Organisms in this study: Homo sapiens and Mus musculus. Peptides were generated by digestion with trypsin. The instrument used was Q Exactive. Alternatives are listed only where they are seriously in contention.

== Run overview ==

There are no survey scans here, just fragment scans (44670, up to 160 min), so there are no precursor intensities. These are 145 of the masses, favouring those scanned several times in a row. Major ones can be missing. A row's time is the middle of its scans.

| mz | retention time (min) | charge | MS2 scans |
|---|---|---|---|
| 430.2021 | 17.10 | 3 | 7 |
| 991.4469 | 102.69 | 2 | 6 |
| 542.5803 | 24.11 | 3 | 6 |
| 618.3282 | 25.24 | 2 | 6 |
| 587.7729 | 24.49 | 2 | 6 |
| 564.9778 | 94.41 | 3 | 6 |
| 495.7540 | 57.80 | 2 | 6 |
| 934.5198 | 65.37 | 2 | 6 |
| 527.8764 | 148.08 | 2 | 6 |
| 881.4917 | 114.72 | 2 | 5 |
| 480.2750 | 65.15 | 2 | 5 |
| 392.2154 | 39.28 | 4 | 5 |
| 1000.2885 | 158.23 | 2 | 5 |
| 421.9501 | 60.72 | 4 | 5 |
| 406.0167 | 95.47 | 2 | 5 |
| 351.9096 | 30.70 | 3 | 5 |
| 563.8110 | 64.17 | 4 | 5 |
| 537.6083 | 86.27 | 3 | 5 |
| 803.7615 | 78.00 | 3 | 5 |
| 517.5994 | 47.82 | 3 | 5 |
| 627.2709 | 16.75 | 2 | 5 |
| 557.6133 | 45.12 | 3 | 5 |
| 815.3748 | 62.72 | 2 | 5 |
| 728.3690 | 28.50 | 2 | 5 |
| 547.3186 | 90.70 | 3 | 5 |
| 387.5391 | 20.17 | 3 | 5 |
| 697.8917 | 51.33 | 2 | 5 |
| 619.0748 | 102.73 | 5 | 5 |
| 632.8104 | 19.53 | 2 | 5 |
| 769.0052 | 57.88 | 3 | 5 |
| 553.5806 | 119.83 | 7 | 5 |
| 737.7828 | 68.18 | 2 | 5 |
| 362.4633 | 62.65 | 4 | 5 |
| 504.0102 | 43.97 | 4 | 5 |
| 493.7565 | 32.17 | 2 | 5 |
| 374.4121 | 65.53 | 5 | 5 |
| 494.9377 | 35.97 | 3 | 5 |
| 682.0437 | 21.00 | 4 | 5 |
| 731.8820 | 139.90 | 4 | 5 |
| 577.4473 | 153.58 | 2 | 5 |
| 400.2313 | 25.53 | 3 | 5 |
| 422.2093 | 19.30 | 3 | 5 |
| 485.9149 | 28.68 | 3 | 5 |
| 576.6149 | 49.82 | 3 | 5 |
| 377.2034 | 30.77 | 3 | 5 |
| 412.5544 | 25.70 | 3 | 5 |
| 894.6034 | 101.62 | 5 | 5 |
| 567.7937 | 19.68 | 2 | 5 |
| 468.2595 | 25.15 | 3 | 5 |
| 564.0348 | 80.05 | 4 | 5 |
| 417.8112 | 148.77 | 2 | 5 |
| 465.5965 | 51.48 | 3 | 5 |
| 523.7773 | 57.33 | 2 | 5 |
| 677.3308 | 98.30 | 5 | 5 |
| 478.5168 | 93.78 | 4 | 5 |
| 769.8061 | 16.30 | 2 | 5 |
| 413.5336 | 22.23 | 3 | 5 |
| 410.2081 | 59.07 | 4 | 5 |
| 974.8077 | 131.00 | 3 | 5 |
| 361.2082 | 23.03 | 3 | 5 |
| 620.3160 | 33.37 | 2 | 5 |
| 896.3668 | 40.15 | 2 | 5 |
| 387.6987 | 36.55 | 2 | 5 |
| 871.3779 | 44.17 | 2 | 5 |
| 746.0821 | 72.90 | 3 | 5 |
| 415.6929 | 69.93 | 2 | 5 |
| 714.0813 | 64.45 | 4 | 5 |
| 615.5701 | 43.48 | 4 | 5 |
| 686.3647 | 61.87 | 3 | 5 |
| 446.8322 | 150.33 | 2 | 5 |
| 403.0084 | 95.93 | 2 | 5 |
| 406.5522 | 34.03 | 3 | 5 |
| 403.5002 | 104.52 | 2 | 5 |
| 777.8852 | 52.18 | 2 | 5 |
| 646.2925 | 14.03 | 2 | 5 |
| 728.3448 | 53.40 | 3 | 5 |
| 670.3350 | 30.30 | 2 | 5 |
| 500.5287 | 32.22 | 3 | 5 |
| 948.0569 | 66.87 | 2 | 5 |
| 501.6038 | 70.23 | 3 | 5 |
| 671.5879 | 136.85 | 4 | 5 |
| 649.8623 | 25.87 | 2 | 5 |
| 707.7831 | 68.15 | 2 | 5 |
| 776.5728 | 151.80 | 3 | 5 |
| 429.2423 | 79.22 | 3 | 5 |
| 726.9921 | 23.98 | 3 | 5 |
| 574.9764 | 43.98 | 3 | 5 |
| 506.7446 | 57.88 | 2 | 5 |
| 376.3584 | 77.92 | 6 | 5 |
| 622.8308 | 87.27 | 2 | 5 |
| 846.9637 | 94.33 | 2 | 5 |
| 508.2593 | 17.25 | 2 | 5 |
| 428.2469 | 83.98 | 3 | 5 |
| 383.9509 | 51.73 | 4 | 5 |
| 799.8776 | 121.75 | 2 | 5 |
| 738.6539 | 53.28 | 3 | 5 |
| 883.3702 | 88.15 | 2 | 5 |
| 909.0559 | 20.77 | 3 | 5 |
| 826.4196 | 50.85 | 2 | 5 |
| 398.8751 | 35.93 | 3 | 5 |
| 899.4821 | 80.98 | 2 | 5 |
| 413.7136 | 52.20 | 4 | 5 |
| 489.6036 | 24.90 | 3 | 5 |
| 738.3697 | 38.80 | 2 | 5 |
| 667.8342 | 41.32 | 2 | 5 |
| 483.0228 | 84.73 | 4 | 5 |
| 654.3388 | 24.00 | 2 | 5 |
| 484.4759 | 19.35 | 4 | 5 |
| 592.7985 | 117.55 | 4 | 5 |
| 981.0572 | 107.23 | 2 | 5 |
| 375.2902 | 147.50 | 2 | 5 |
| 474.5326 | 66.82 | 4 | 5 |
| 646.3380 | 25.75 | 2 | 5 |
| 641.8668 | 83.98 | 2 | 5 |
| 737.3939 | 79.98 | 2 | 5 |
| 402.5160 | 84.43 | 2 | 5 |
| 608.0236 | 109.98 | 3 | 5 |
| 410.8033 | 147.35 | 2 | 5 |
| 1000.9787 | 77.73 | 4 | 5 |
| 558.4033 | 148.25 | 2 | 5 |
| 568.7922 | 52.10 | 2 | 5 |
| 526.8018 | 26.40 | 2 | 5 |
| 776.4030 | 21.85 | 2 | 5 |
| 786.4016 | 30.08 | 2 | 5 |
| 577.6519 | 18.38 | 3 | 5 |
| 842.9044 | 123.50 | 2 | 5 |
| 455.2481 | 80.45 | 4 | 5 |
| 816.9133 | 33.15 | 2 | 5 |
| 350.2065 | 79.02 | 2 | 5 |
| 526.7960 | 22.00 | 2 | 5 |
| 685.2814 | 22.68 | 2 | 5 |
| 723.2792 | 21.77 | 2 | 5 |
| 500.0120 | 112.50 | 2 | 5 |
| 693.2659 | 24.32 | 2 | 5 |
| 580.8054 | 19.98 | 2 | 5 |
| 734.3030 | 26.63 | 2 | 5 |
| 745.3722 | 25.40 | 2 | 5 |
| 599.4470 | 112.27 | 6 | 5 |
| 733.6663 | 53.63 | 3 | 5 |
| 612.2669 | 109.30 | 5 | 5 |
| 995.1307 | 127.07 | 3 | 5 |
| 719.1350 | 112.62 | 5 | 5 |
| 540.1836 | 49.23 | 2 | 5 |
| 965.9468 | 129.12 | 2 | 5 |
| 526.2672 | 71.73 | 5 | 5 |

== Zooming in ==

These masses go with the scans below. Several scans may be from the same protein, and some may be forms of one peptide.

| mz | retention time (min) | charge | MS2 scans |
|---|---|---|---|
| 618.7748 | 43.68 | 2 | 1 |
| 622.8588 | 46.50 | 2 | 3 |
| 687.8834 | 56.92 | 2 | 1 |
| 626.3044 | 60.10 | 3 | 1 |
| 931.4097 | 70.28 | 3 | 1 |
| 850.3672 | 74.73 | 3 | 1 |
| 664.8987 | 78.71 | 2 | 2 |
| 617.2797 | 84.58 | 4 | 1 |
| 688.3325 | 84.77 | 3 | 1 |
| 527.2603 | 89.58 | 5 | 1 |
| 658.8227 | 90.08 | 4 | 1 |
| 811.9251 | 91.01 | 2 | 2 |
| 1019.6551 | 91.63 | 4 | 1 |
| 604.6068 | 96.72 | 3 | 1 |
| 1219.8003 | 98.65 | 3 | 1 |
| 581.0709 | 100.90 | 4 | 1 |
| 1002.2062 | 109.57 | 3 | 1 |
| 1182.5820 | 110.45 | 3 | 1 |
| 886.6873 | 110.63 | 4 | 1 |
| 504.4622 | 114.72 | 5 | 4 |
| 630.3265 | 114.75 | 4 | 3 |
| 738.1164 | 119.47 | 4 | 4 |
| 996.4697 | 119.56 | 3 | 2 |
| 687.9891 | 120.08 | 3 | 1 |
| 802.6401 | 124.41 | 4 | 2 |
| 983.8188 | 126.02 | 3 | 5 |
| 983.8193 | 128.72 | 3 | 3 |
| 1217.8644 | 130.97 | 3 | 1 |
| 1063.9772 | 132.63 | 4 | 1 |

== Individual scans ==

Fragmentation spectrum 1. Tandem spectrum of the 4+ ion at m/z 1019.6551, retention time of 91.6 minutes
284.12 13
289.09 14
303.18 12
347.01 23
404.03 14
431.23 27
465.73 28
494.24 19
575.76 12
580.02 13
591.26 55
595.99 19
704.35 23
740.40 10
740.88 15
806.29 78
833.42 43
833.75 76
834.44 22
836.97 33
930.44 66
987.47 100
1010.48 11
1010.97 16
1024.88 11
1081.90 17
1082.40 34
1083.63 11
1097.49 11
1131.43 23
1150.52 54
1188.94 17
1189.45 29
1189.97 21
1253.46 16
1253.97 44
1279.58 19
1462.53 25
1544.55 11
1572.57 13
Fragment annotation: y2+ (303.18), y4+ (431.23), y5+ (591.26), y6+ (704.35), y8+ (930.44), y8++ (465.73), y9+ (987.47), y9++ (494.24), y10+ (1150.52), y10++ (575.76), y11+ (1279.58), b6+ (806.29), b19++ (1081.90), b20++ (1131.43), b21++ (1188.94), b22++ (1253.46), internal GPE (284.12), internal C[+57.0215]Q (289.09), b19++ iso1 (1082.40), b21++ iso1 (1189.45), b22++ iso1 (1253.97)
Proposed sequence: C[+57.0215]VRDC[+57.0215]DPGYHAGPEGTC[+57.0215]DDVDEC[+57.0215]QEYGPEIC[+57.0215]GAQR with an M+3 precursor (75%) or C[+57.0215]VRDC[+57.0215]DPGYHAGPEGTC[+57.0215]DDVDEC[+57.0215]Q[+0.9840]EYGPEIC[+57.0215]GAQR with an M+2 precursor (10%)
Protein: Latent-transforming growth factor beta-binding protein 4 (LTBP4, Q8N2S1)

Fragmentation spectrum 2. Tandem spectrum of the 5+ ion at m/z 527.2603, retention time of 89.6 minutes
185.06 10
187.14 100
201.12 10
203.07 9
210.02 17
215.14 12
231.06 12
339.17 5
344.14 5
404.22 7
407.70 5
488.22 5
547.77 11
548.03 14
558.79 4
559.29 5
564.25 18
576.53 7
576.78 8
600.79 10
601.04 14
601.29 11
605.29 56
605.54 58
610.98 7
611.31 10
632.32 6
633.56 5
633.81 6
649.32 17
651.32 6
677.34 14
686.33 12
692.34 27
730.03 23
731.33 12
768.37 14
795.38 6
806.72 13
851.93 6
Fragment annotation: y3+ (404.22), y4+ (564.25), y5+ (677.34), y5++ (339.17), y6++ (407.70), y9++ (600.79), y10++ (651.32), y11++ (731.33), y12++ (795.38), y13++ (851.93), y14+++ (610.98), y15+++ (649.32), y16+++ (692.34), y17+++ (730.03), y18+++ (768.37), y19+++ (806.72), b2+ (215.14), a2+ (187.14), internal DD-CO (203.07), internal DD (231.06), internal IDD (344.14), y9++ iso1 (601.29), y14+++ iso1 (611.31)
Proposed sequence: TIDDLEDKLKC[+57.0215]TKEEHLC[+57.0215]TQR (99%)
Protein: Isoform 2 of Tropomyosin alpha-3 chain (TPM3, P06753-2) (or a close relative)

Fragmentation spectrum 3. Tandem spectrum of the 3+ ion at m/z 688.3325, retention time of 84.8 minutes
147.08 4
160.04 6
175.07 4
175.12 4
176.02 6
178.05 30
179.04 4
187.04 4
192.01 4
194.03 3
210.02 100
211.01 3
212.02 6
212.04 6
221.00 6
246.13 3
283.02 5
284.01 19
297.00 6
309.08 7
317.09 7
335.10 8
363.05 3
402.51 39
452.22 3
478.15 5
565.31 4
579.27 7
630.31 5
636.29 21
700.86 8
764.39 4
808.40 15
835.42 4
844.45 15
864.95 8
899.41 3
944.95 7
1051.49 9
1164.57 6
Fragment annotation: y1+ (175.12), y4+ (579.27), y5+ (636.29), y6+ (764.39), y7+ (835.42), y9+ (1051.49), y10+ (1164.57), y12++ (700.86), y14++ (808.40), y15++ (864.95), y16+++ (630.31), b2+ (175.07), b3+ (335.10), b8+ (899.41), b3-H2O+ (317.09), a2+ (147.08), internal SQHV (452.22)
Proposed sequence: SSC[+57.0215]ISQHVISEAKGPC[+57.0215]FR (99%)
Protein: Latent-transforming growth factor beta-binding protein 4 (LTBP4, Q8N2S1)

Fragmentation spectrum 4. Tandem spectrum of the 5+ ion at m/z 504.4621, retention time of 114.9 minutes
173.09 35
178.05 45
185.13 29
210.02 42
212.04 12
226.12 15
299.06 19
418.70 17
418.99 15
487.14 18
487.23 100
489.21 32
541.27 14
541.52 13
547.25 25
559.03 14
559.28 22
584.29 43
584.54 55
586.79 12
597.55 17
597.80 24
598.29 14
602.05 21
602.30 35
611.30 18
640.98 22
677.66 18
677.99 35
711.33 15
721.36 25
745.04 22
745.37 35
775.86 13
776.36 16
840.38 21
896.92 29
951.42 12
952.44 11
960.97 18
Fragment annotation: y7++ (418.70), y8+ (951.42), y10++ (547.25), y11++ (611.30), y13++ (711.33), y14++ (775.86), y15++ (840.38), y16++ (896.92), y16+++ (598.29), y17++ (960.97), y17+++ (640.98), y19+++ (721.36), y20+++ (745.04), b2+ (185.13), y5-H2O+ (602.30), y17-NH3++ (952.44), y20+++ iso1 (745.37), y14++ iso1 (776.36)
Proposed sequence: LATALQKLEEAEKAADESERGMK (99%)
Protein: Isoform 2 of Tropomyosin alpha-3 chain (TPM3, P06753-2) (or a close relative)

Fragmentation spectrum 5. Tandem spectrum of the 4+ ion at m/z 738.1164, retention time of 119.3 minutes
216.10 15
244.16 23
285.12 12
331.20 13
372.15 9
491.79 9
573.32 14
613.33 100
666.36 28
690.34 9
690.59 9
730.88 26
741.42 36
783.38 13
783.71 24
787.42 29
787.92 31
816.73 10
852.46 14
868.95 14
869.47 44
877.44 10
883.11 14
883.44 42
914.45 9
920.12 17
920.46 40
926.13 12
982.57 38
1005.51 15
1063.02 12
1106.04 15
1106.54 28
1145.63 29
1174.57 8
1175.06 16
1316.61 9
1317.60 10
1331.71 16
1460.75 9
Fragment annotation: y2+ (244.16), y3+ (331.20), y6+ (613.33), y7+ (741.42), y9+ (982.57), y9++ (491.79), y10+ (1145.63), y10++ (573.32), y11+ (1331.71), y11++ (666.36), y12+ (1460.75), y12++ (730.88), y13++ (787.42), y14++ (868.95), y8-NH3+ (852.46), b3-H2O+ (285.12), b4-H2O+ (372.15), internal SQ (216.10), y13++ iso1 (787.92)
Proposed sequence: SSQSIVHSNGNTYLEWYLQKPGQSPK with an M+1 precursor (90%)
Protein: IgE L chain kappa (A0A0D5ZY64, Mus musculus)

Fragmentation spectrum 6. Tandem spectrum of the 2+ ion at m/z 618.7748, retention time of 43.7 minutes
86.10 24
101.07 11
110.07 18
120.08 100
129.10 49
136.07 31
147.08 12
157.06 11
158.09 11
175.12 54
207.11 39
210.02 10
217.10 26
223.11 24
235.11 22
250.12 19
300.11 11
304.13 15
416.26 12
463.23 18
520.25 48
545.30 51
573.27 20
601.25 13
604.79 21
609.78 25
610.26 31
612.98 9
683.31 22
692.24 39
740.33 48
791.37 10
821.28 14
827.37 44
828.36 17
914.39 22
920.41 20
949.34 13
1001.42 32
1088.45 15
Fragment annotation: y1+ (175.12), y3+ (416.26), y4+ (545.30), y6+ (791.37), y7+ (920.41), b5+ (692.24), b6+ (821.28), b7+ (949.34), y1-NH3+ (158.09), b2-NH3+ (300.11), precursor-NH3++ (610.26), imm L/I (86.10), imm Q (101.07)
Proposed sequence: C[+57.0215]REMDEQIR (99%)
Protein: Isoform 2 of Tropomyosin alpha-3 chain (TPM3, P06753-2) (or a close relative)
Another precursor seems to contribute: FSSSSGYGGGSSR/2 at m/z 618.27, with b2+ (235.11), y5+ (463.23), y6+ (520.25), y7+ (683.31), y8+ (740.33), y10+ (914.39), y11+ (1001.42), y12+ (1088.45)

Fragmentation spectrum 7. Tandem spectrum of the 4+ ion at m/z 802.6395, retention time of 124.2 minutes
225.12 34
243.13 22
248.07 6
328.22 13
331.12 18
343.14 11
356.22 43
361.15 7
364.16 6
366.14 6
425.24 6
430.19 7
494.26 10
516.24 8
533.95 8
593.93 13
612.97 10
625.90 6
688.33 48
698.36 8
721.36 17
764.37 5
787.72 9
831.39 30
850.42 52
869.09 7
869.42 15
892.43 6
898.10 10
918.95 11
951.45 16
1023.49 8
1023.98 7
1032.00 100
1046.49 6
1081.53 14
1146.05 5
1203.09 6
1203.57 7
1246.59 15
Fragment annotation: y14++ (850.42), y15++ (918.95), y15+++ (612.97), y17++ (1032.00), y17+++ (688.33), y18++ (1081.53), y18+++ (721.36), y19++ (1146.05), y19+++ (764.37), y21++ (1246.59), y21+++ (831.39), y22+++ (869.09), y23+++ (898.10), y24+++ (951.45), b2+ (243.13), b3+ (356.22), b4+ (516.24), b9+ (1046.49), y17-NH3++ (1023.49), b2-H2O+ (225.12), b6-H2O+ (698.36), a3+ (328.22), internal C[+57.0215]S (248.07), internal SNE (331.12), internal IC[+57.0215]S (361.15), internal PEH (364.16), y22+++ iso1 (869.42)
Proposed sequence: [+42.0106]-SLIC[+57.0215]SISNEVPEHPC[+57.0215]VSPVSNHVYERR (90%)
Protein: Pre-mRNA-processing factor 19 (PRPF19, Q9UMS4)

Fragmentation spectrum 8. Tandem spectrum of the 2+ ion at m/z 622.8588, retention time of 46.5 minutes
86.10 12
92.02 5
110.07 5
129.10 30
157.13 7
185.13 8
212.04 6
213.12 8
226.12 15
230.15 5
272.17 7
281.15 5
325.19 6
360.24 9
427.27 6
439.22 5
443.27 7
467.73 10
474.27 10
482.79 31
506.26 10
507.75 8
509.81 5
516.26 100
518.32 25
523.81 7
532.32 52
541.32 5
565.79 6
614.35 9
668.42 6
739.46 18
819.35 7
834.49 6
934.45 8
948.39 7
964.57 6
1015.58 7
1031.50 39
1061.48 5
Fragment annotation: y3+ (360.24), y9+ (1015.58), b2+ (230.15), y1-H2O+ (129.10), b2-NH3+ (213.12), precursor-NH3++ (614.35), imm L/I (86.10)
Proposed sequence: KTPTALWSRGK (60%) or something else (40%)
Protein: Golgi associated RAB2 interactor family member 5B (Garin5b, L7N480, Mus musculus), if the peptide is right

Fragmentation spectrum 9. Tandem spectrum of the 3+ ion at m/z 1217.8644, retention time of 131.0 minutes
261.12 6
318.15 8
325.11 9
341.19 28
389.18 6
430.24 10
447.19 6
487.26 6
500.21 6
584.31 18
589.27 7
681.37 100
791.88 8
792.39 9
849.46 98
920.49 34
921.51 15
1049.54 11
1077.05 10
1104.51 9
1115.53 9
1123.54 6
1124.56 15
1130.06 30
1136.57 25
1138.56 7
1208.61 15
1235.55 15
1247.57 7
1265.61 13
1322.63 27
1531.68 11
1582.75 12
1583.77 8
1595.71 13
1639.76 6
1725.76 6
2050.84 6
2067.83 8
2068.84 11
Fragment annotation: y4+ (430.24), y5+ (487.26), y6+ (584.31), y7+ (681.37), y7++ (341.19), y9+ (849.46), y10+ (920.49), y11+ (1049.54), y12+ (1136.57), y13+ (1265.61), y14+ (1322.63), y16+ (1582.75), y16++ (791.88), y17+ (1639.76), b6+ (589.27), b10+ (1104.51), b11+ (1235.55), b19+ (2067.83), b5-H2O+ (500.21), internal PY (261.12), internal PYG (318.15), internal APYG (389.18), internal PYGE (447.19), y16++ iso1 (792.39), b19+ iso1 (2068.84)
Proposed sequence: EAPYGAPRFDMPDFEDDGGPYGESEAPAPPGPGTR with an M+2 precursor (90%)
Protein: Latent-transforming growth factor beta-binding protein 4 (LTBP4, Q8N2S1)

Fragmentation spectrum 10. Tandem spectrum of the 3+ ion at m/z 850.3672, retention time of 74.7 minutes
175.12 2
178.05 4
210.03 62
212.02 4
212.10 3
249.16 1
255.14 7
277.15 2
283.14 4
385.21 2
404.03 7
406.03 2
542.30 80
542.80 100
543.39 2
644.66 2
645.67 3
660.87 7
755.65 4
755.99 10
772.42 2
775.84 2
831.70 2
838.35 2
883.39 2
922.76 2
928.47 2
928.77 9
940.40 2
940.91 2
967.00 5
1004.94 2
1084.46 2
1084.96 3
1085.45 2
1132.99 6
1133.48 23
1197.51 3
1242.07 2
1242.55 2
Fragment annotation: y1+ (175.12), y13++ (775.84), y16++ (940.40), y18++ (1084.46), y19++ (1132.99), b3+ (212.10), b4+ (283.14), a4+ (255.14), y18++ iso1 (1084.96)
Proposed sequence: GPGAPC[+57.0215]QDVDEC[+57.0215]ARSPPPC[+57.0215]TYGR with an M+2 precursor (75%) or GPGAPC[+57.0215]Q[+0.9840]DVDEC[+57.0215]ARSPPPC[+57.0215]TYGR with an M+1 precursor (15%)
Protein: Latent-transforming growth factor beta-binding protein 4 (LTBP4, Q8N2S1)

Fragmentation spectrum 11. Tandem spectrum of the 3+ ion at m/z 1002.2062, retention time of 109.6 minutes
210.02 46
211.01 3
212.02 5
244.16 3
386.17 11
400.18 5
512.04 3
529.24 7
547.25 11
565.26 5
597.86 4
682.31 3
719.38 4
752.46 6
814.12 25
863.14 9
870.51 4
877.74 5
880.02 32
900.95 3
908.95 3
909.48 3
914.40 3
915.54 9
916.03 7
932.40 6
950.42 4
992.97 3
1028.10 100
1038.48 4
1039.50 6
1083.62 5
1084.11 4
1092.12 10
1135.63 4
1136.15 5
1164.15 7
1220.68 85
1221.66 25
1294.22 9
Fragment annotation: y8+ (870.51), y11++ (597.86), y14++ (752.46), y17++ (880.02), y18++ (915.54), y20++ (1028.10), y21++ (1092.12), y22++ (1135.63), y23++ (1164.15), y24++ (1220.68), y25++ (1294.22), b6+ (565.26), b10+ (950.42), y21-NH3++ (1083.62), b5-H2O+ (400.18), b6-H2O+ (547.25), b10-H2O+ (932.40), internal P[+15.9949]GSQ (386.17)
Proposed sequence: TSAGTFP[+15.9949]GSQPQAPASPVLPARPPPPPLPR (40%) or something else (60%)
Protein: Latent-transforming growth factor beta-binding protein 4 (LTBP4, Q8N2S1), if the peptide is right

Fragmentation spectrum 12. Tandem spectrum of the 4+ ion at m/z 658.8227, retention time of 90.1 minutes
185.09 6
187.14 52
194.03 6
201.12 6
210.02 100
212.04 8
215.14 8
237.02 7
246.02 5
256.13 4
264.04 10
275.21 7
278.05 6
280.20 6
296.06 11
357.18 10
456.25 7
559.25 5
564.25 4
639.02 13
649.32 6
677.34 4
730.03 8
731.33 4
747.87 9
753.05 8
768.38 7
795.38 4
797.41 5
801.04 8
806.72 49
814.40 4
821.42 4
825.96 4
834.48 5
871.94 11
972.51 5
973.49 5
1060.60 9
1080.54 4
The same neutral mass as scan 2, in a different charge state. The peaks in common include scan 2's y4+, y5+, y11++, y12++, y15+++, y17+++, y18+++ and y19+++.
Fragment annotation: y4+ (564.25), y5+ (677.34), y6+ (814.40), y11++ (731.33), y12++ (795.38), y15++ (973.49), y15+++ (649.32), y17+++ (730.03), y18+++ (768.38), y19+++ (806.72), b2+ (215.14), a2+ (187.14)
Proposed sequence: TIDDLEDKLKC[+57.0215]TKEEHLC[+57.0215]TQR (90%)
Protein: Isoform 2 of Tropomyosin alpha-3 chain (TPM3, P06753-2) (or a close relative)

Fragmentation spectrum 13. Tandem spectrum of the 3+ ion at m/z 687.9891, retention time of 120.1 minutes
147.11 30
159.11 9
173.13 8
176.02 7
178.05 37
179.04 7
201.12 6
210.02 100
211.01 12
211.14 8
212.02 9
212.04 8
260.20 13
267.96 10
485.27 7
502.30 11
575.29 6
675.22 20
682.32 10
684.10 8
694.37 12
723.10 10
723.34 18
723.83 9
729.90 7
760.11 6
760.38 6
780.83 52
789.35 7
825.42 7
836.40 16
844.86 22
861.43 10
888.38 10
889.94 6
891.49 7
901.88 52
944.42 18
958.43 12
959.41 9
Fragment annotation: y1+ (147.11), y2+ (260.20), y4+ (502.30), y11++ (694.37), b5+ (675.22), b12++ (780.83), b13++ (844.86), b14++ (901.88), b15++ (958.43), y4-NH3+ (485.27), precursor-NH3+++ (682.32)
Proposed sequence: C[+39.9949]REMDEQIRLMDQNLK (35%) or something else (65%)
Protein: Isoform 2 of Tropomyosin alpha-3 chain (TPM3, P06753-2) (or a close relative), if the peptide is right

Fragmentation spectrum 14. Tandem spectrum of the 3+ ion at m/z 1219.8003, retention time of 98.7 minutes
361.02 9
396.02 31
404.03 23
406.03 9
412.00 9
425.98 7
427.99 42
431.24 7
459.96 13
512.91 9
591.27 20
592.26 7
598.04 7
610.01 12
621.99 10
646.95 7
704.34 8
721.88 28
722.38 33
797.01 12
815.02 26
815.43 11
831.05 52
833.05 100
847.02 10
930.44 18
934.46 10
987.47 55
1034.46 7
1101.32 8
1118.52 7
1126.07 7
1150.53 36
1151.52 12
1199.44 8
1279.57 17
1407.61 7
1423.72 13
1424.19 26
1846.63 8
Fragment annotation: y4+ (431.24), y5+ (591.27), y6+ (704.34), y8+ (930.44), y9+ (987.47), y10+ (1150.53), y11+ (1279.57), b11+ (1199.44)
Proposed sequence: DC[+57.0215]DPGYHAGPEGTC[+57.0215]DDVDEC[+57.0215]QEYGPEIC[+57.0215]GAQR (90%)
Protein: Latent-transforming growth factor beta-binding protein 4 (LTBP4, Q8N2S1)

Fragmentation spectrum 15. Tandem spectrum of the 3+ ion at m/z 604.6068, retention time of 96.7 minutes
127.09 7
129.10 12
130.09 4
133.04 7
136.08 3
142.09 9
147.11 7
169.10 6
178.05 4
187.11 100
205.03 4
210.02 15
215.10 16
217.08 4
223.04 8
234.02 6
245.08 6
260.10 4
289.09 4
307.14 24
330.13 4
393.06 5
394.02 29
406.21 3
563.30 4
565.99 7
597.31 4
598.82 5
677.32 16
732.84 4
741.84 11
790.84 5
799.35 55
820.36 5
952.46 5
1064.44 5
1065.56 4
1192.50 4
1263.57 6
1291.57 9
Fragment annotation: y1+ (147.11), y2+ (307.14), y3+ (406.21), y7+ (952.46), y9++ (597.31), y10++ (677.32), y11++ (741.84), y12++ (799.35), b2+ (215.10), b3+ (330.13), y1-H2O+ (129.10), y1-NH3+ (130.09), y11-H2O++ (732.84), y12-NH3++ (790.84), a2+ (187.11), internal DE-CO (217.08), internal DE (245.08), internal VC[+57.0215] (260.10), internal C[+57.0215]Q (289.09), imm C(cam) (133.04)
Proposed sequence: DVDEC[+57.0215]QLFRDQVC[+57.0215]K (99%)
Protein: Latent-transforming growth factor beta-binding protein 4 (LTBP4, Q8N2S1)

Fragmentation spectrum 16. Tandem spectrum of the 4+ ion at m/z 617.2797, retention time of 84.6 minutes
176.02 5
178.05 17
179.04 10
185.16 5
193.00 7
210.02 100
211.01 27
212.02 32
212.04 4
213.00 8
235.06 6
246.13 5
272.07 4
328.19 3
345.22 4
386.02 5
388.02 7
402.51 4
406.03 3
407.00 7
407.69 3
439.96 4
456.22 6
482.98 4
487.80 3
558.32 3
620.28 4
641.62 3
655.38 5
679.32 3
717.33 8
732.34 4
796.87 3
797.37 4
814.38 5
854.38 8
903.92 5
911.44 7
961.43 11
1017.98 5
Fragment annotation: y3+ (345.22), y5+ (620.28), y6+ (717.33), y7+ (814.38), y7++ (407.69), y8+ (911.44), y8++ (456.22), y13++ (796.87), y14++ (854.38), y15++ (903.92), y16++ (961.43), y17++ (1017.98), y13++ iso1 (797.37)
Proposed sequence: AAEC[+57.0215]LDVDEC[+57.0215]HRVPPPC[+57.0215]DLGR (99%)
Protein: Latent-transforming growth factor beta-binding protein 4 (LTBP4, Q8N2S1)

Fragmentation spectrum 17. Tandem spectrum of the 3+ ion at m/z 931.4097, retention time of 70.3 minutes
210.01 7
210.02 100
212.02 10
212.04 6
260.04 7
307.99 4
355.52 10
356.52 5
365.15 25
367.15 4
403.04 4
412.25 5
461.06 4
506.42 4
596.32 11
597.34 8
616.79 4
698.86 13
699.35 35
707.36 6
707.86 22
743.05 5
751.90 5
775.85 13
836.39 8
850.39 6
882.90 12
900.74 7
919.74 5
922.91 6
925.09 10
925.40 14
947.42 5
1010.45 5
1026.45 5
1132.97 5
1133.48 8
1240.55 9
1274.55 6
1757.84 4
Fragment annotation: y7+ (850.39), y8+ (947.42), y13++ (775.85), y15++ (882.90), y19++ (1132.97), b10+ (1026.45), b12+ (1240.55), b19-H2O++ (1010.45), y19++ iso1 (1133.48)
Proposed sequence: SRGPGAPC[+57.0215]QDVDEC[+57.0215]ARSPPPC[+57.0215]TYGR with an M+2 precursor (60%) or something else (40%)
Protein: Latent-transforming growth factor beta-binding protein 4 (LTBP4, Q8N2S1), if the peptide is right

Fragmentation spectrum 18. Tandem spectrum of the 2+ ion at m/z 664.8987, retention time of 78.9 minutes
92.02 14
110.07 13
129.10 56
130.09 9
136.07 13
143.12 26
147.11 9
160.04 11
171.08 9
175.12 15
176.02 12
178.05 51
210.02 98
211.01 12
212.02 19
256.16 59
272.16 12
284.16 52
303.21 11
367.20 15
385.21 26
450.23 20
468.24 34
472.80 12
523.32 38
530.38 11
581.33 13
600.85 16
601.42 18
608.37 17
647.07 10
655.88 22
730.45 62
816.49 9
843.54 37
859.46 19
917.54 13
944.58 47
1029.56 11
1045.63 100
Fragment annotation: y1+ (147.11), y2+ (303.21), y4+ (530.38), y6+ (730.45), y7+ (843.54), y8+ (944.58), y8++ (472.80), y9+ (1045.63), y9++ (523.32), y11++ (608.37), b2+ (171.08), b3+ (284.16), b4+ (385.21), y1-H2O+ (129.10), y1-NH3+ (130.09), b4-H2O+ (367.20), b5-H2O+ (468.24), b6-H2O+ (581.33), a3+ (256.16), internal GIT (272.16)
Proposed sequence: [+42.0106]-AGITTIEAVKRK (99%)
Protein: Isoform 2 of Tropomyosin alpha-3 chain (TPM3, P06753-2) (or a close relative)

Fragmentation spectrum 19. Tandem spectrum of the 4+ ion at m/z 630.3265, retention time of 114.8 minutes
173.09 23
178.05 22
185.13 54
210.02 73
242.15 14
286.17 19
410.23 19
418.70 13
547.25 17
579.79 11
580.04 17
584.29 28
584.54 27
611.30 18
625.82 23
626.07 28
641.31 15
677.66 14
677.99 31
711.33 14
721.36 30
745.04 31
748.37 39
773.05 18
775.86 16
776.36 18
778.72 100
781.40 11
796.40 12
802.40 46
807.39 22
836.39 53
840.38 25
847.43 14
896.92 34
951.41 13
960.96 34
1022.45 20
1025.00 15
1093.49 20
The same neutral mass as scan 4, in a different charge state and at about the same time. The peaks in common include that scan's y11++, y13++, y14++, y15++, y16++, y17++, y19+++ and y20+++.
Fragment annotation: y7+ (836.39), y7++ (418.70), y8+ (951.41), y9+ (1022.45), y10+ (1093.49), y10++ (547.25), y11++ (611.30), y13++ (711.33), y14++ (775.86), y15++ (840.38), y16++ (896.92), y17++ (960.96), y18++ (1025.00), y19+++ (721.36), y20+++ (745.04), y21+++ (778.72), y21++++ (584.29), y22+++ (802.40), b2+ (185.13), b3+ (286.17), precursor-H2O++++ (625.82), precursor-NH3++++ (626.07), internal AT (173.09), internal LQ (242.15), y21++++ iso1 (584.54), y14++ iso1 (776.36)
Proposed sequence: LATALQKLEEAEKAADESERGMK (99%)
Protein: Isoform 2 of Tropomyosin alpha-3 chain (TPM3, P06753-2) (or a close relative)

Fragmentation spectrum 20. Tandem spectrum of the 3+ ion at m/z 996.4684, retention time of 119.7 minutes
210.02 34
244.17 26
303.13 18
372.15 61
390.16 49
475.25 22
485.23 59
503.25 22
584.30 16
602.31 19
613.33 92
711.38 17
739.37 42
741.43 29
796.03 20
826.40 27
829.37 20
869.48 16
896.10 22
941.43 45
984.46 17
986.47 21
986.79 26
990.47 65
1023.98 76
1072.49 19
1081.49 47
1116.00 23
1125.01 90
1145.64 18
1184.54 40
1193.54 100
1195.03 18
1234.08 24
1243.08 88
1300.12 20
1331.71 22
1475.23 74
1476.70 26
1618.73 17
Fragment annotation: y2+ (244.17), y18++ (1081.49), y19++ (1125.01), y20++ (1193.54), y21++ (1243.08), b3+ (303.13), b4+ (390.16), b5+ (503.25), b6+ (602.31), b7+ (739.37), b8+ (826.40), y20-H2O++ (1184.54), y21-H2O++ (1234.08), b4-H2O+ (372.15), b5-H2O+ (485.23), b6-H2O+ (584.30), a5+ (475.25), a7+ (711.38), precursor-H2O+++ (990.47)
Proposed sequence: SSQSLVHSNGNTYLNWY[+79.9663]LQKAGQSPK (50%) or SSQSLVHSNGNTY[+79.9663]LNWYLQKAGQSPK (35%) or something else (15%)
Protein: Ig kappa chain V-II region 26-10 (P01631, Mus musculus)

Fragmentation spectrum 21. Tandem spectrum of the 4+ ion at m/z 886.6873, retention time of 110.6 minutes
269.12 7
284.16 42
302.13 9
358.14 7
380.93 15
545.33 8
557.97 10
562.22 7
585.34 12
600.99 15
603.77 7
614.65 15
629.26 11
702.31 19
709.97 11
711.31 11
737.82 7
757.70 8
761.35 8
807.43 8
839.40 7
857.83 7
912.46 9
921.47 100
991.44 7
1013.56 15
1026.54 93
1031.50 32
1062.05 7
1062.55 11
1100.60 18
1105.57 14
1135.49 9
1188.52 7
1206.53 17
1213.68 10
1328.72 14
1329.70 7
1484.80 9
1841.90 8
Fragment annotation: y5+ (545.33), y9+ (1013.56), y10+ (1100.60), y11+ (1213.68), y14+ (1484.80), y15++ (807.43), y17++ (921.47), y17+++ (614.65), y19++ (1026.54), y20++ (1062.05), y21++ (1105.57), b3+ (302.13), b5+ (562.22), b7+ (761.35), b9+ (991.44), b11+ (1135.49), b12+ (1206.53), b12++ (603.77), b14++ (711.31), y17-H2O++ (912.46), b12-H2O+ (1188.52), b14-H2O++ (702.31), b15-H2O++ (737.82), internal PME (358.14), internal PMEGVD (629.26), y20++ iso1 (1062.55)
Proposed sequence: TAEEMKATESGAQSAPLPMEGVDISPKQDEGVLK (99%)
Protein: Peptidyl-prolyl cis-trans isomerase FKBP4 (FKBP4, Q02790)

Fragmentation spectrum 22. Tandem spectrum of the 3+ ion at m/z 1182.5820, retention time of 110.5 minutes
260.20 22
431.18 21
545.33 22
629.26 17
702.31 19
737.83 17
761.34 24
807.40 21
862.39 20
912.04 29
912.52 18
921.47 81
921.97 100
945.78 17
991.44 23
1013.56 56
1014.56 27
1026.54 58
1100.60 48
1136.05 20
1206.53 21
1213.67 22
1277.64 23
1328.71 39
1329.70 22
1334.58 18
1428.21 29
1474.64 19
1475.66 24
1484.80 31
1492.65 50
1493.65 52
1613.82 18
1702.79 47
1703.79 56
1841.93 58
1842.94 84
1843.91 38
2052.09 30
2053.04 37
Fragment annotation: y2+ (260.20), y5+ (545.33), y9+ (1013.56), y10+ (1100.60), y11+ (1213.67), y12+ (1328.71), y14+ (1484.80), y15+ (1613.82), y17+ (1841.93), y17++ (921.47), y19+ (2052.09), y19++ (1026.54), b4+ (431.18), b7+ (761.34), b8+ (862.39), b9+ (991.44), b12+ (1206.53), b13+ (1334.58), b15+ (1492.65), b17+ (1702.79), b14-H2O++ (702.31), b15-H2O+ (1474.64), b15-H2O++ (737.83), internal PMEGVD (629.26), y17++ iso1 (921.97), b15+ iso1 (1493.65), b17+ iso1 (1703.79), y17+ iso1 (1842.94)
Proposed sequence: TAEEMKATESGAQSAPLPMEGVDISPKQDEGVLK with an M+2 precursor (90%)
Protein: Peptidyl-prolyl cis-trans isomerase FKBP4 (FKBP4, Q02790)

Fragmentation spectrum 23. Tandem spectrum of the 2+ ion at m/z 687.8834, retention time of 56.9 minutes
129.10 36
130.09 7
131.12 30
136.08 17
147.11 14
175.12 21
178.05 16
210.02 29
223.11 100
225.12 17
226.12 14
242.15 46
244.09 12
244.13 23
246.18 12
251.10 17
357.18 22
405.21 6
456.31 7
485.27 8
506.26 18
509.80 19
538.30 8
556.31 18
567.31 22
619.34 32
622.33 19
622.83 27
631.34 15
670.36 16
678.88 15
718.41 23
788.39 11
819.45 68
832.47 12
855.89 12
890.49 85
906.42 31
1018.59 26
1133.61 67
Fragment annotation: y1+ (175.12), y3+ (405.21), y4+ (506.26), y5+ (619.34), y6+ (718.41), y7+ (819.45), y8+ (890.49), y9+ (1018.59), y9++ (509.80), y10+ (1133.61), y10++ (567.31), y11++ (631.34), b2+ (242.15), b3+ (357.18), b4+ (485.27), b5+ (556.31), y11-H2O++ (622.33), y11-NH3++ (622.83), b2-NH3+ (225.12), b5-H2O+ (538.30), precursor-H2O++ (678.88), internal QD (244.09), internal DK (244.13)
Proposed sequence: LQDKATVLTTER (99%)
Protein: Pre-mRNA-processing factor 19 (PRPF19, Q9UMS4)

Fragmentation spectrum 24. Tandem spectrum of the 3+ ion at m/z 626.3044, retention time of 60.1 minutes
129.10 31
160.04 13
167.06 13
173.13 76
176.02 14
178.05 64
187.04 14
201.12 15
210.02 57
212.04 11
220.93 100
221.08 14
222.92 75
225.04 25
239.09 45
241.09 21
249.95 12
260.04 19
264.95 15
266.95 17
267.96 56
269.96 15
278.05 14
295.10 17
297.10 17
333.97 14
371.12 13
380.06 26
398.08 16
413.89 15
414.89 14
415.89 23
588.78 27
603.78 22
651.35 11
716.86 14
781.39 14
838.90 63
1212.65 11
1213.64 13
Fragment annotation: y10++ (651.35), y11++ (716.86), y12++ (781.39), y13++ (838.90), b2+ (201.12), y1-H2O+ (129.10), a2+ (173.13)
Proposed sequence: SLDEMEKQQREQVEK (75%) or something else (25%)
Protein: Splicing factor, proline- and glutamine-rich (SFPQ, P23246), if the peptide is right

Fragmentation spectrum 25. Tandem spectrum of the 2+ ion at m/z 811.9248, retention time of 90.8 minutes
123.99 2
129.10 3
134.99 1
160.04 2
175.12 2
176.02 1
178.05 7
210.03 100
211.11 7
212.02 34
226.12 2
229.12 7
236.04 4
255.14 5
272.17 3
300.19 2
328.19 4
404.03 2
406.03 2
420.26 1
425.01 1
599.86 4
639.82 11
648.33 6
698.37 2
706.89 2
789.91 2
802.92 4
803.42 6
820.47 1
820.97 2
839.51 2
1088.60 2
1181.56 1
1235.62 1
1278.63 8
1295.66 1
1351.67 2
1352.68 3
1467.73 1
Fragment annotation: y1+ (175.12), y2+ (272.17), y11+ (1295.66), y11++ (648.33), b2+ (229.12), b3+ (328.19), b12+ (1351.67), y2-NH3+ (255.14), y11-NH3+ (1278.63), y11-NH3++ (639.82), b2-H2O+ (211.11), a3+ (300.19), precursor-H2O++ (802.92), precursor-NH3++ (803.42), b12+ iso1 (1352.68)
Proposed sequence: [+42.0106]-SVVPPNRSQTGWPR (90%)
Protein: Cleavage and polyadenylation specificity factor subunit 5 (NUDT21, O43809)

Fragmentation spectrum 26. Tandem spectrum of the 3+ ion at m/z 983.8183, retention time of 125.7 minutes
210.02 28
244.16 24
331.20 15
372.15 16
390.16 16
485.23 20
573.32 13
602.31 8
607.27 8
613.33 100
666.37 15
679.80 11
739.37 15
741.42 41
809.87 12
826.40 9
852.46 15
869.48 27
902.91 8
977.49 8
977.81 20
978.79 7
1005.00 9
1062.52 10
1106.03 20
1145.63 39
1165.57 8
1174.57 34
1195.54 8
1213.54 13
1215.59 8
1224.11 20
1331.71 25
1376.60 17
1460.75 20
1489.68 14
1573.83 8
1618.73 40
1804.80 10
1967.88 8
Fragment annotation: y2+ (244.16), y3+ (331.20), y6+ (613.33), y7+ (741.42), y8+ (869.48), y10+ (1145.63), y10++ (573.32), y11+ (1331.71), y12+ (1460.75), y13+ (1573.83), y17++ (1005.00), b4+ (390.16), b6+ (602.31), b7+ (739.37), b8+ (826.40), y8-NH3+ (852.46), y20-NH3++ (1165.57), b4-H2O+ (372.15), b5-H2O+ (485.23), b12-NH3+ (1195.54), b13-NH3++ (679.80), precursor-H2O+++ (977.49), precursor-NH3+++ (977.81)
Proposed sequence: SSQSIVHSNGNTYLEWYLQKPGQSPK with an M+1 precursor (90%)
Protein: IgE L chain kappa (A0A0D5ZY64, Mus musculus)

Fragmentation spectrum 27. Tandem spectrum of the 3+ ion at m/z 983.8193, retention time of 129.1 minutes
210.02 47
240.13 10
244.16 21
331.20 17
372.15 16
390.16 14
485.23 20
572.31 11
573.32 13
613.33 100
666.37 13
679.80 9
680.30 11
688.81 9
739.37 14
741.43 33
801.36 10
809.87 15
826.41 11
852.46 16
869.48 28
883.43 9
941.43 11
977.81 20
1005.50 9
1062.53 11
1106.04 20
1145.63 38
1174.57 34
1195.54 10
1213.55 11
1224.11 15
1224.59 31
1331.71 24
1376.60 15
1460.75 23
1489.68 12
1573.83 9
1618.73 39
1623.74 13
Fragment annotation: y2+ (244.16), y3+ (331.20), y6+ (613.33), y7+ (741.43), y8+ (869.48), y10+ (1145.63), y10++ (573.32), y11+ (1331.71), y11++ (666.37), y12+ (1460.75), y13+ (1573.83), b4+ (390.16), b7+ (739.37), b8+ (826.41), y8-NH3+ (852.46), b4-H2O+ (372.15), b5-H2O+ (485.23), b12-NH3+ (1195.54), b13-NH3++ (679.80), precursor-NH3+++ (977.81)
Proposed sequence: SSQSIVHSNGNTYLEWYLQKPGQSPK with an M+1 precursor (90%)
Protein: IgE L chain kappa (A0A0D5ZY64, Mus musculus)

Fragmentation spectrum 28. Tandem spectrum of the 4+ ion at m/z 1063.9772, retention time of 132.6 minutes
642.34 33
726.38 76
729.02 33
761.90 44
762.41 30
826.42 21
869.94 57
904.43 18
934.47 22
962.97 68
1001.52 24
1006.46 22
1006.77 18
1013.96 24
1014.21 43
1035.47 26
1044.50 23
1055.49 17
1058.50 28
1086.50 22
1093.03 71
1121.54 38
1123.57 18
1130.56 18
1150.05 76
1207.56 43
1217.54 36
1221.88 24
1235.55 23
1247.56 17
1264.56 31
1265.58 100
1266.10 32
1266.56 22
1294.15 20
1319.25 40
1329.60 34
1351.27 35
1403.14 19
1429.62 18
Fragment annotation: y11++ (642.34), y13++ (726.38), y14++ (761.90), y15++ (826.42), y16++ (869.94), y17++ (934.47), y18++ (962.97), y19++ (1044.50), y20++ (1093.03), y20+++ (729.02), y21++ (1121.54), y22++ (1150.05), y23++ (1207.56), y25++ (1329.60), y26++ (1403.14), y28+++ (1006.46), y33+++ (1221.88), y35+++ (1264.56), y37+++ (1351.27), b11+ (1235.55), b10-H2O+ (1086.50), b11-H2O+ (1217.54), b13-H2O+ (1429.62)
Proposed sequence: EAPYGAPRFDMPDFEDDGGPYGESEAPAPPGPGTRWPYR with an M+1 precursor (90%)
Protein: Latent-transforming growth factor beta-binding protein 4 (LTBP4, Q8N2S1)

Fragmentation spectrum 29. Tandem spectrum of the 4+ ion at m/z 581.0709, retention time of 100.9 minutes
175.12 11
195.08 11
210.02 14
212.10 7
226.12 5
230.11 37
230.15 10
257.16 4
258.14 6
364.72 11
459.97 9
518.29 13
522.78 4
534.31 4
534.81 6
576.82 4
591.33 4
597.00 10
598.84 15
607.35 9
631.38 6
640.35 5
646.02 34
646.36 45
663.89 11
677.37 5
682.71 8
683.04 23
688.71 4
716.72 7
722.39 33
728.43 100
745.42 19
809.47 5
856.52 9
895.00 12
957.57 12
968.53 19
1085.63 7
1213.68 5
Fragment annotation: y1+ (175.12), y4+ (518.29), y5+ (631.38), y6+ (728.43), y6++ (364.72), y7+ (856.52), y8+ (957.57), y9+ (1085.63), y10+ (1213.68), y10++ (607.35), y11++ (663.89), y12++ (745.42), y13++ (809.47), y15++ (895.00), y15+++ (597.00), y16++ (968.53), y16+++ (646.02), y17+++ (688.71), y18+++ (722.39), b3+ (258.14), y9-H2O++ (534.31), y9-NH3++ (534.81), y10-NH3++ (598.84), a3+ (230.15), internal TQ-H2O (212.10), internal TQ (230.11), y16+++ iso1 (646.36)
Proposed sequence: GVTQFGNKYIQQTKPLTLER (99%)
Protein: Cleavage and polyadenylation specificity factor subunit 5 (NUDT21, O43809)

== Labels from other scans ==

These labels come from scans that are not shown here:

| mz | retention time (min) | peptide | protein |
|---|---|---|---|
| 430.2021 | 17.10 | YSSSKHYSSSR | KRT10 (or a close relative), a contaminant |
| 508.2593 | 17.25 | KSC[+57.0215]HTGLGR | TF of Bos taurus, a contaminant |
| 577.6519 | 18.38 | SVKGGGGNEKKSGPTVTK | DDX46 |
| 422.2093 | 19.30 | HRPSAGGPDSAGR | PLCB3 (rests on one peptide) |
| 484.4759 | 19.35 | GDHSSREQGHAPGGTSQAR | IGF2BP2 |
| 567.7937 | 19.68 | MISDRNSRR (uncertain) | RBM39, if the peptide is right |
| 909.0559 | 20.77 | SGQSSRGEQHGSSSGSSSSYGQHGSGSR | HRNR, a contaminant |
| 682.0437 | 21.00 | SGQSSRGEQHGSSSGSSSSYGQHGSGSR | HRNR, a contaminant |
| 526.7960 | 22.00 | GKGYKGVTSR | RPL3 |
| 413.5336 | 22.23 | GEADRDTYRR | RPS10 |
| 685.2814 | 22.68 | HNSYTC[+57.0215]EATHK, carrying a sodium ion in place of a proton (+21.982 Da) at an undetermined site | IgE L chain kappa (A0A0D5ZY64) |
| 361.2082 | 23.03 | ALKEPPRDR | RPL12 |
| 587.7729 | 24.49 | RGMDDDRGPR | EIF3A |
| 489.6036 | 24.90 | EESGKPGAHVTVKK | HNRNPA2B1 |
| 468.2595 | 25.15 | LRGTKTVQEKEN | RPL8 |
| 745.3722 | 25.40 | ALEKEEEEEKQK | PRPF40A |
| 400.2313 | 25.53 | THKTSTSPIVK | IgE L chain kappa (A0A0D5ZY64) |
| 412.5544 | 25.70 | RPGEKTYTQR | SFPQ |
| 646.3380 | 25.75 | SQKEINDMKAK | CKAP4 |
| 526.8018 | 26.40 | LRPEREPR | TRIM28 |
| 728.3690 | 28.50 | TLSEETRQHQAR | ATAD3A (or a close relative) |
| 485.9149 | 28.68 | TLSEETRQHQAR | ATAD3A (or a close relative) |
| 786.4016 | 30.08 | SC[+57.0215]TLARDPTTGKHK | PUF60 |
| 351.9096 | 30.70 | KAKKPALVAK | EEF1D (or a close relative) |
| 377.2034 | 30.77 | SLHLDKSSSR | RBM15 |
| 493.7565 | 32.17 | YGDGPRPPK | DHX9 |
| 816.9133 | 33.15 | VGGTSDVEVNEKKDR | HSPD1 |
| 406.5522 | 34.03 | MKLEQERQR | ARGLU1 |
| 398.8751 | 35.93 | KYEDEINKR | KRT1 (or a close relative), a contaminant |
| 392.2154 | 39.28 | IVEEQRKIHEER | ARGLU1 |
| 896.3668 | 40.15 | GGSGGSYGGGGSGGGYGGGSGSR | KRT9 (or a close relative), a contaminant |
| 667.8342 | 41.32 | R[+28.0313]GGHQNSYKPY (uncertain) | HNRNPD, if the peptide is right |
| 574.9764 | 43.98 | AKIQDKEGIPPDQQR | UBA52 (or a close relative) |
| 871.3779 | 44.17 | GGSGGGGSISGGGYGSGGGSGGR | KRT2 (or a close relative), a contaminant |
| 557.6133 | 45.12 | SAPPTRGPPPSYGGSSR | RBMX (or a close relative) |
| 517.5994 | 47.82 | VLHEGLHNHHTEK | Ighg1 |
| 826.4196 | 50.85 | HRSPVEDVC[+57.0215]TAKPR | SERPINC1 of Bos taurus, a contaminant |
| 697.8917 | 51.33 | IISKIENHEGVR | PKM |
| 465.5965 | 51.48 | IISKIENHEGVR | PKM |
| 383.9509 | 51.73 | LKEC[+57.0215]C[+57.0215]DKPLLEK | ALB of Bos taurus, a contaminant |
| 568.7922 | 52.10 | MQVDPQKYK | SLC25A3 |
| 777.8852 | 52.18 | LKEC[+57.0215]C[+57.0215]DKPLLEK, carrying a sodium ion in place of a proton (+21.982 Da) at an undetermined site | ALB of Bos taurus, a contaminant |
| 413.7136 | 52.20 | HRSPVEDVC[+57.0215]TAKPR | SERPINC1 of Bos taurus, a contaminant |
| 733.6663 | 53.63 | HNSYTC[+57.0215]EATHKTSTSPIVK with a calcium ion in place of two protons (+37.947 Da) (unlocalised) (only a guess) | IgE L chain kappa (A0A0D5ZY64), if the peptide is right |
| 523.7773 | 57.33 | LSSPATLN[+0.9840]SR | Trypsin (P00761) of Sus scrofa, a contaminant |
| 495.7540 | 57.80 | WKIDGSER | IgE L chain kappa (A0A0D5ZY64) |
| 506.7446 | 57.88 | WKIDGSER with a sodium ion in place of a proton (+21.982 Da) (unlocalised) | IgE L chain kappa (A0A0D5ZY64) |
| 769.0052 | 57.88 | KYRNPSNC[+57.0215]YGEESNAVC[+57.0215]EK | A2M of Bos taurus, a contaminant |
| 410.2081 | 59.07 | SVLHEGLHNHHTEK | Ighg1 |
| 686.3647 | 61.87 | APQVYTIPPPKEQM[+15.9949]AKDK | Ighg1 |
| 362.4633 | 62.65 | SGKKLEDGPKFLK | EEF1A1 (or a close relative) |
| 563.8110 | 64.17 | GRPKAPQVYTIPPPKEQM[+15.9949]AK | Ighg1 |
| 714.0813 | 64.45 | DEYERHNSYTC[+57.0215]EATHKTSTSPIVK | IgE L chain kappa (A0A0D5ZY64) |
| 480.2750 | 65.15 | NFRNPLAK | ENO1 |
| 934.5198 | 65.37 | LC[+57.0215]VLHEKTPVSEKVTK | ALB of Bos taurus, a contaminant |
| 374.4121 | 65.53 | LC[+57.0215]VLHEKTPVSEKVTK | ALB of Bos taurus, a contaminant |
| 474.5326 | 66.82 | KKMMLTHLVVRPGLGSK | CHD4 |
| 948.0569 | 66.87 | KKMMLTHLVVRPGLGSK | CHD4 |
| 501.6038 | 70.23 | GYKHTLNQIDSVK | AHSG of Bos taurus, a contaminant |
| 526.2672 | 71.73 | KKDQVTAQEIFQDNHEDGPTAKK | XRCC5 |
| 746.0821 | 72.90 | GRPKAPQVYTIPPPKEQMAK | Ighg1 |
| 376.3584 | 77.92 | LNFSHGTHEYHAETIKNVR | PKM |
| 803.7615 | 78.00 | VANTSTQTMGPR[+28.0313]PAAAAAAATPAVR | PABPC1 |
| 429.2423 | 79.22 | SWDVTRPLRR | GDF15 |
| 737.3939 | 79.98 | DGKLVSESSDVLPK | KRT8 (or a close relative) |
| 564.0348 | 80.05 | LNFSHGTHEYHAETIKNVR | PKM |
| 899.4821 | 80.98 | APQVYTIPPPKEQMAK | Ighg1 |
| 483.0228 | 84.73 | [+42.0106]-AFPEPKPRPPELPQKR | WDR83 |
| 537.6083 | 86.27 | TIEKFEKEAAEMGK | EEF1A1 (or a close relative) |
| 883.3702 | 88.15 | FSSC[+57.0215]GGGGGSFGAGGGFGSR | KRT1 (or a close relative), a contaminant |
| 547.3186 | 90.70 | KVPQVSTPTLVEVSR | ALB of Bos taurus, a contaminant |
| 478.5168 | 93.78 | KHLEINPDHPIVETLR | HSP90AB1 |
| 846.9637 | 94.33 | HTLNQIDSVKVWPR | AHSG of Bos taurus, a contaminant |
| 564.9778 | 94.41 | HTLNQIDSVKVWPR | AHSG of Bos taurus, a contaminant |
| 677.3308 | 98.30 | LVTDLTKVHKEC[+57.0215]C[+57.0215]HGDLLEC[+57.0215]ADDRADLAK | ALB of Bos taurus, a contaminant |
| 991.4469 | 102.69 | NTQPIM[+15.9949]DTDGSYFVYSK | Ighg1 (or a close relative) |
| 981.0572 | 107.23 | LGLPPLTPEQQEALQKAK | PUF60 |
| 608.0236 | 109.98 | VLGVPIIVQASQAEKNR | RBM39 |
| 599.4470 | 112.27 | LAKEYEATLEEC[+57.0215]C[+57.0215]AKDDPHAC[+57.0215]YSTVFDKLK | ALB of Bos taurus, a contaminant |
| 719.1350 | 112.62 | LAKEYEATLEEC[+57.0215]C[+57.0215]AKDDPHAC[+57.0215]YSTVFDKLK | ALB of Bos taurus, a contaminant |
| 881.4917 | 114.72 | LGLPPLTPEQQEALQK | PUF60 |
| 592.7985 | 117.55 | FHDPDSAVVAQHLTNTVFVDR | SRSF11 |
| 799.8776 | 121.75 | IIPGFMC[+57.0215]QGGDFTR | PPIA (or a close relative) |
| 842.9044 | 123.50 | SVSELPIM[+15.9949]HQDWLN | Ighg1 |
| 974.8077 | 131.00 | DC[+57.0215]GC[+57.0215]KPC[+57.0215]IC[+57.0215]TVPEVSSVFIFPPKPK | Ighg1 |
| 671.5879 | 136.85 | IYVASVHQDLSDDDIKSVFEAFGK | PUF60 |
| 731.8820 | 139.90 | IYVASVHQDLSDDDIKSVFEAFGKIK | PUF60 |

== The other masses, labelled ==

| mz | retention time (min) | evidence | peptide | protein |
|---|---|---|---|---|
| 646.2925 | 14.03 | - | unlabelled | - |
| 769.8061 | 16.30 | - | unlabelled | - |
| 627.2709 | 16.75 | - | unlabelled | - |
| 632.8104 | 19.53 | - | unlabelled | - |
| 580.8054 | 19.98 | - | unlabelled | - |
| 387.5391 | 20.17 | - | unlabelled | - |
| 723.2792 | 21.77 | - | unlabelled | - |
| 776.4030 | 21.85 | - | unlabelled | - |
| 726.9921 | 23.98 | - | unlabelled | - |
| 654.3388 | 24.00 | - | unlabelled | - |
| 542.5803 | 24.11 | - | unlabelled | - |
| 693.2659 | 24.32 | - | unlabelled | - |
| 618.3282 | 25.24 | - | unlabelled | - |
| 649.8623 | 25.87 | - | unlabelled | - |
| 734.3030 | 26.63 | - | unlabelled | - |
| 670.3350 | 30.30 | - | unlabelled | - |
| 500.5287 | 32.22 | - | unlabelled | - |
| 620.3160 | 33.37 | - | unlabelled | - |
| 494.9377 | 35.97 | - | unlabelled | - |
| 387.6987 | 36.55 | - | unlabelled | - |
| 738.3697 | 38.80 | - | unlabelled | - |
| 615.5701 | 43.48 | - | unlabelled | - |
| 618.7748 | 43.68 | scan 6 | C[+57.0215]REMDEQIR | TPM3 (or a close relative) |
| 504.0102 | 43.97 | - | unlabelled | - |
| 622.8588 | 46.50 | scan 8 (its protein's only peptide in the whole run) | KTPTALWSRGK (uncertain) | Garin5b, if the peptide is right (rests on one peptide) |
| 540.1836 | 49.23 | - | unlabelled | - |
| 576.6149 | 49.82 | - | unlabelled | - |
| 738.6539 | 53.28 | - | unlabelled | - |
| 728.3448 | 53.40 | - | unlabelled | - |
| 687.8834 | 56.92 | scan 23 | LQDKATVLTTER | PRPF19 |
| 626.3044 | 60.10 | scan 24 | SLDEMEKQQREQVEK (uncertain) | SFPQ, if the peptide is right |
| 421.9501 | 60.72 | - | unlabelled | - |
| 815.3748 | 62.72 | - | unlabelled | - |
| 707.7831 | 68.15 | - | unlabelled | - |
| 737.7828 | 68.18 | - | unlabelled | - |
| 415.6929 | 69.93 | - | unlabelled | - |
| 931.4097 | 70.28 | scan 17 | SRGPGAPC[+57.0215]QDVDEC[+57.0215]ARSPPPC[+57.0215]TYGR with an M+2 precursor (uncertain) | LTBP4, if the peptide is right |
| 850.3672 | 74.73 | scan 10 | GPGAPC[+57.0215]QDVDEC[+57.0215]ARSPPPC[+57.0215]TYGR with an M+2 precursor (uncertain) | LTBP4 |
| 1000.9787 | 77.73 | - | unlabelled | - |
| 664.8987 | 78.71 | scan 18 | [+42.0106]-AGITTIEAVKRK | TPM3 (or a close relative) |
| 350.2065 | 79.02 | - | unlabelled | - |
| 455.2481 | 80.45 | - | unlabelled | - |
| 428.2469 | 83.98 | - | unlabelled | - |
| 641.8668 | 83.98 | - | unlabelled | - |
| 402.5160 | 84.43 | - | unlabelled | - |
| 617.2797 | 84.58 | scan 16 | AAEC[+57.0215]LDVDEC[+57.0215]HRVPPPC[+57.0215]DLGR | LTBP4 |
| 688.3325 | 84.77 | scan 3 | SSC[+57.0215]ISQHVISEAKGPC[+57.0215]FR | LTBP4 |
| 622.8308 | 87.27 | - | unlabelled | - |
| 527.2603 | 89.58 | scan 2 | TIDDLEDKLKC[+57.0215]TKEEHLC[+57.0215]TQR | TPM3 (or a close relative) |
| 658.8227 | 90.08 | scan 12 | TIDDLEDKLKC[+57.0215]TKEEHLC[+57.0215]TQR | TPM3 (or a close relative) |
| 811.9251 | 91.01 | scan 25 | [+42.0106]-SVVPPNRSQTGWPR | NUDT21 |
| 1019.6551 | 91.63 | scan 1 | C[+57.0215]VRDC[+57.0215]DPGYHAGPEGTC[+57.0215]DDVDEC[+57.0215]QEYGPEIC[+57.0215]GAQR with an M+3 precursor (uncertain) | LTBP4 |
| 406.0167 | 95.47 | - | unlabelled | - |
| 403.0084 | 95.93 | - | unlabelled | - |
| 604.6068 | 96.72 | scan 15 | DVDEC[+57.0215]QLFRDQVC[+57.0215]K | LTBP4 |
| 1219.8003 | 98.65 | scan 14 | DC[+57.0215]DPGYHAGPEGTC[+57.0215]DDVDEC[+57.0215]QEYGPEIC[+57.0215]GAQR | LTBP4 |
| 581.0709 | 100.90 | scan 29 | GVTQFGNKYIQQTKPLTLER | NUDT21 |
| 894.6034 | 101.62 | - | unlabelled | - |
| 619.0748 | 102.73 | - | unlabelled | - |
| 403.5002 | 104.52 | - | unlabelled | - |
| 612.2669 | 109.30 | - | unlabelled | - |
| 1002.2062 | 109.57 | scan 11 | TSAGTFP[+15.9949]GSQPQAPASPVLPARPPPPPLPR (only a guess) | LTBP4, if the peptide is right |
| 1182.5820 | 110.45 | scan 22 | TAEEMKATESGAQSAPLPMEGVDISPKQDEGVLK with an M+2 precursor | FKBP4 |
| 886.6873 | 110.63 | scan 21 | TAEEMKATESGAQSAPLPMEGVDISPKQDEGVLK | FKBP4 |
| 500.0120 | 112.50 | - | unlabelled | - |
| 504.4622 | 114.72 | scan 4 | LATALQKLEEAEKAADESERGMK | TPM3 (or a close relative) |
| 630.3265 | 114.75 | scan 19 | LATALQKLEEAEKAADESERGMK | TPM3 (or a close relative) |
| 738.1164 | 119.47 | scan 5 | SSQSIVHSNGNTYLEWYLQKPGQSPK with an M+1 precursor | IgE L chain kappa (A0A0D5ZY64) |
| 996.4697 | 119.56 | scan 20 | SSQSLVHSNGNTYLNWY[+79.9663]LQKAGQSPK (site uncertain) | Ig kappa chain V-II region 26-10 (P01631) |
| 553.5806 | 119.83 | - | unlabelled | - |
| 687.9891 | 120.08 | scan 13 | C[+39.9949]REMDEQIRLMDQNLK (only a guess) | TPM3 (or a close relative), if the peptide is right |
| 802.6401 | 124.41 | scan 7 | [+42.0106]-SLIC[+57.0215]SISNEVPEHPC[+57.0215]VSPVSNHVYERR | PRPF19 |
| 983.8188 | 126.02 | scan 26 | SSQSIVHSNGNTYLEWYLQKPGQSPK with an M+1 precursor | IgE L chain kappa (A0A0D5ZY64) |
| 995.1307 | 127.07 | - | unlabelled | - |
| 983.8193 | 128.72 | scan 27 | SSQSIVHSNGNTYLEWYLQKPGQSPK with an M+1 precursor | IgE L chain kappa (A0A0D5ZY64) |
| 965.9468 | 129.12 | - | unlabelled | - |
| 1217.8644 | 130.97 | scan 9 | EAPYGAPRFDMPDFEDDGGPYGESEAPAPPGPGTR with an M+2 precursor | LTBP4 |
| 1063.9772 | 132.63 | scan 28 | EAPYGAPRFDMPDFEDDGGPYGESEAPAPPGPGTRWPYR with an M+1 precursor | LTBP4 |
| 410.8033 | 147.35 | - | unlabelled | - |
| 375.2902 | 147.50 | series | likely an ethoxylated polymer, in a series with steps of C2H4O | - |
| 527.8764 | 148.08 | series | likely an ethoxylated polymer, in a series with steps of C2H4O | - |
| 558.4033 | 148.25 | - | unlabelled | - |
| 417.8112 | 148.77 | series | likely an ethoxylated polymer, in a series with steps of C2H4O | - |
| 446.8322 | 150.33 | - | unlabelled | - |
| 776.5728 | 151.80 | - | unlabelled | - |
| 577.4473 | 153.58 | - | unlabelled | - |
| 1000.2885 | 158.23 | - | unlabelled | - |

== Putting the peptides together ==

- Scans 1, 3, 9, 10, 14, 15, 16 and 28: 8 peptides of Latent-transforming growth factor beta-binding protein 4 (LTBP4, Q8N2S1). These scans cover residues 394-411, 624-644, 745-767, 987-1021, 1253-1266 and 1463-1501 of its 1624 residues. Scans 11 and 17 may belong here too.
- Scans 2, 4, 6, 12, 18 and 19: 4 peptides of Isoform 2 of Tropomyosin alpha-3 chain (TPM3, P06753-2). These scans cover residues 2-13, 70-92, 154-162 and 216-236 of its 248 residues. Each could also come from a close relative. Scan 13 may belong here too.
- Scans 7 and 23: 2 peptides of Pre-mRNA-processing factor 19 (PRPF19, Q9UMS4). These scans cover residues 2-28 and 176-187 of its 504 residues.
- Scans 25 and 29: 2 peptides of Cleavage and polyadenylation specificity factor subunit 5 (NUDT21, O43809). These scans cover residues 2-35 of its 227 residues.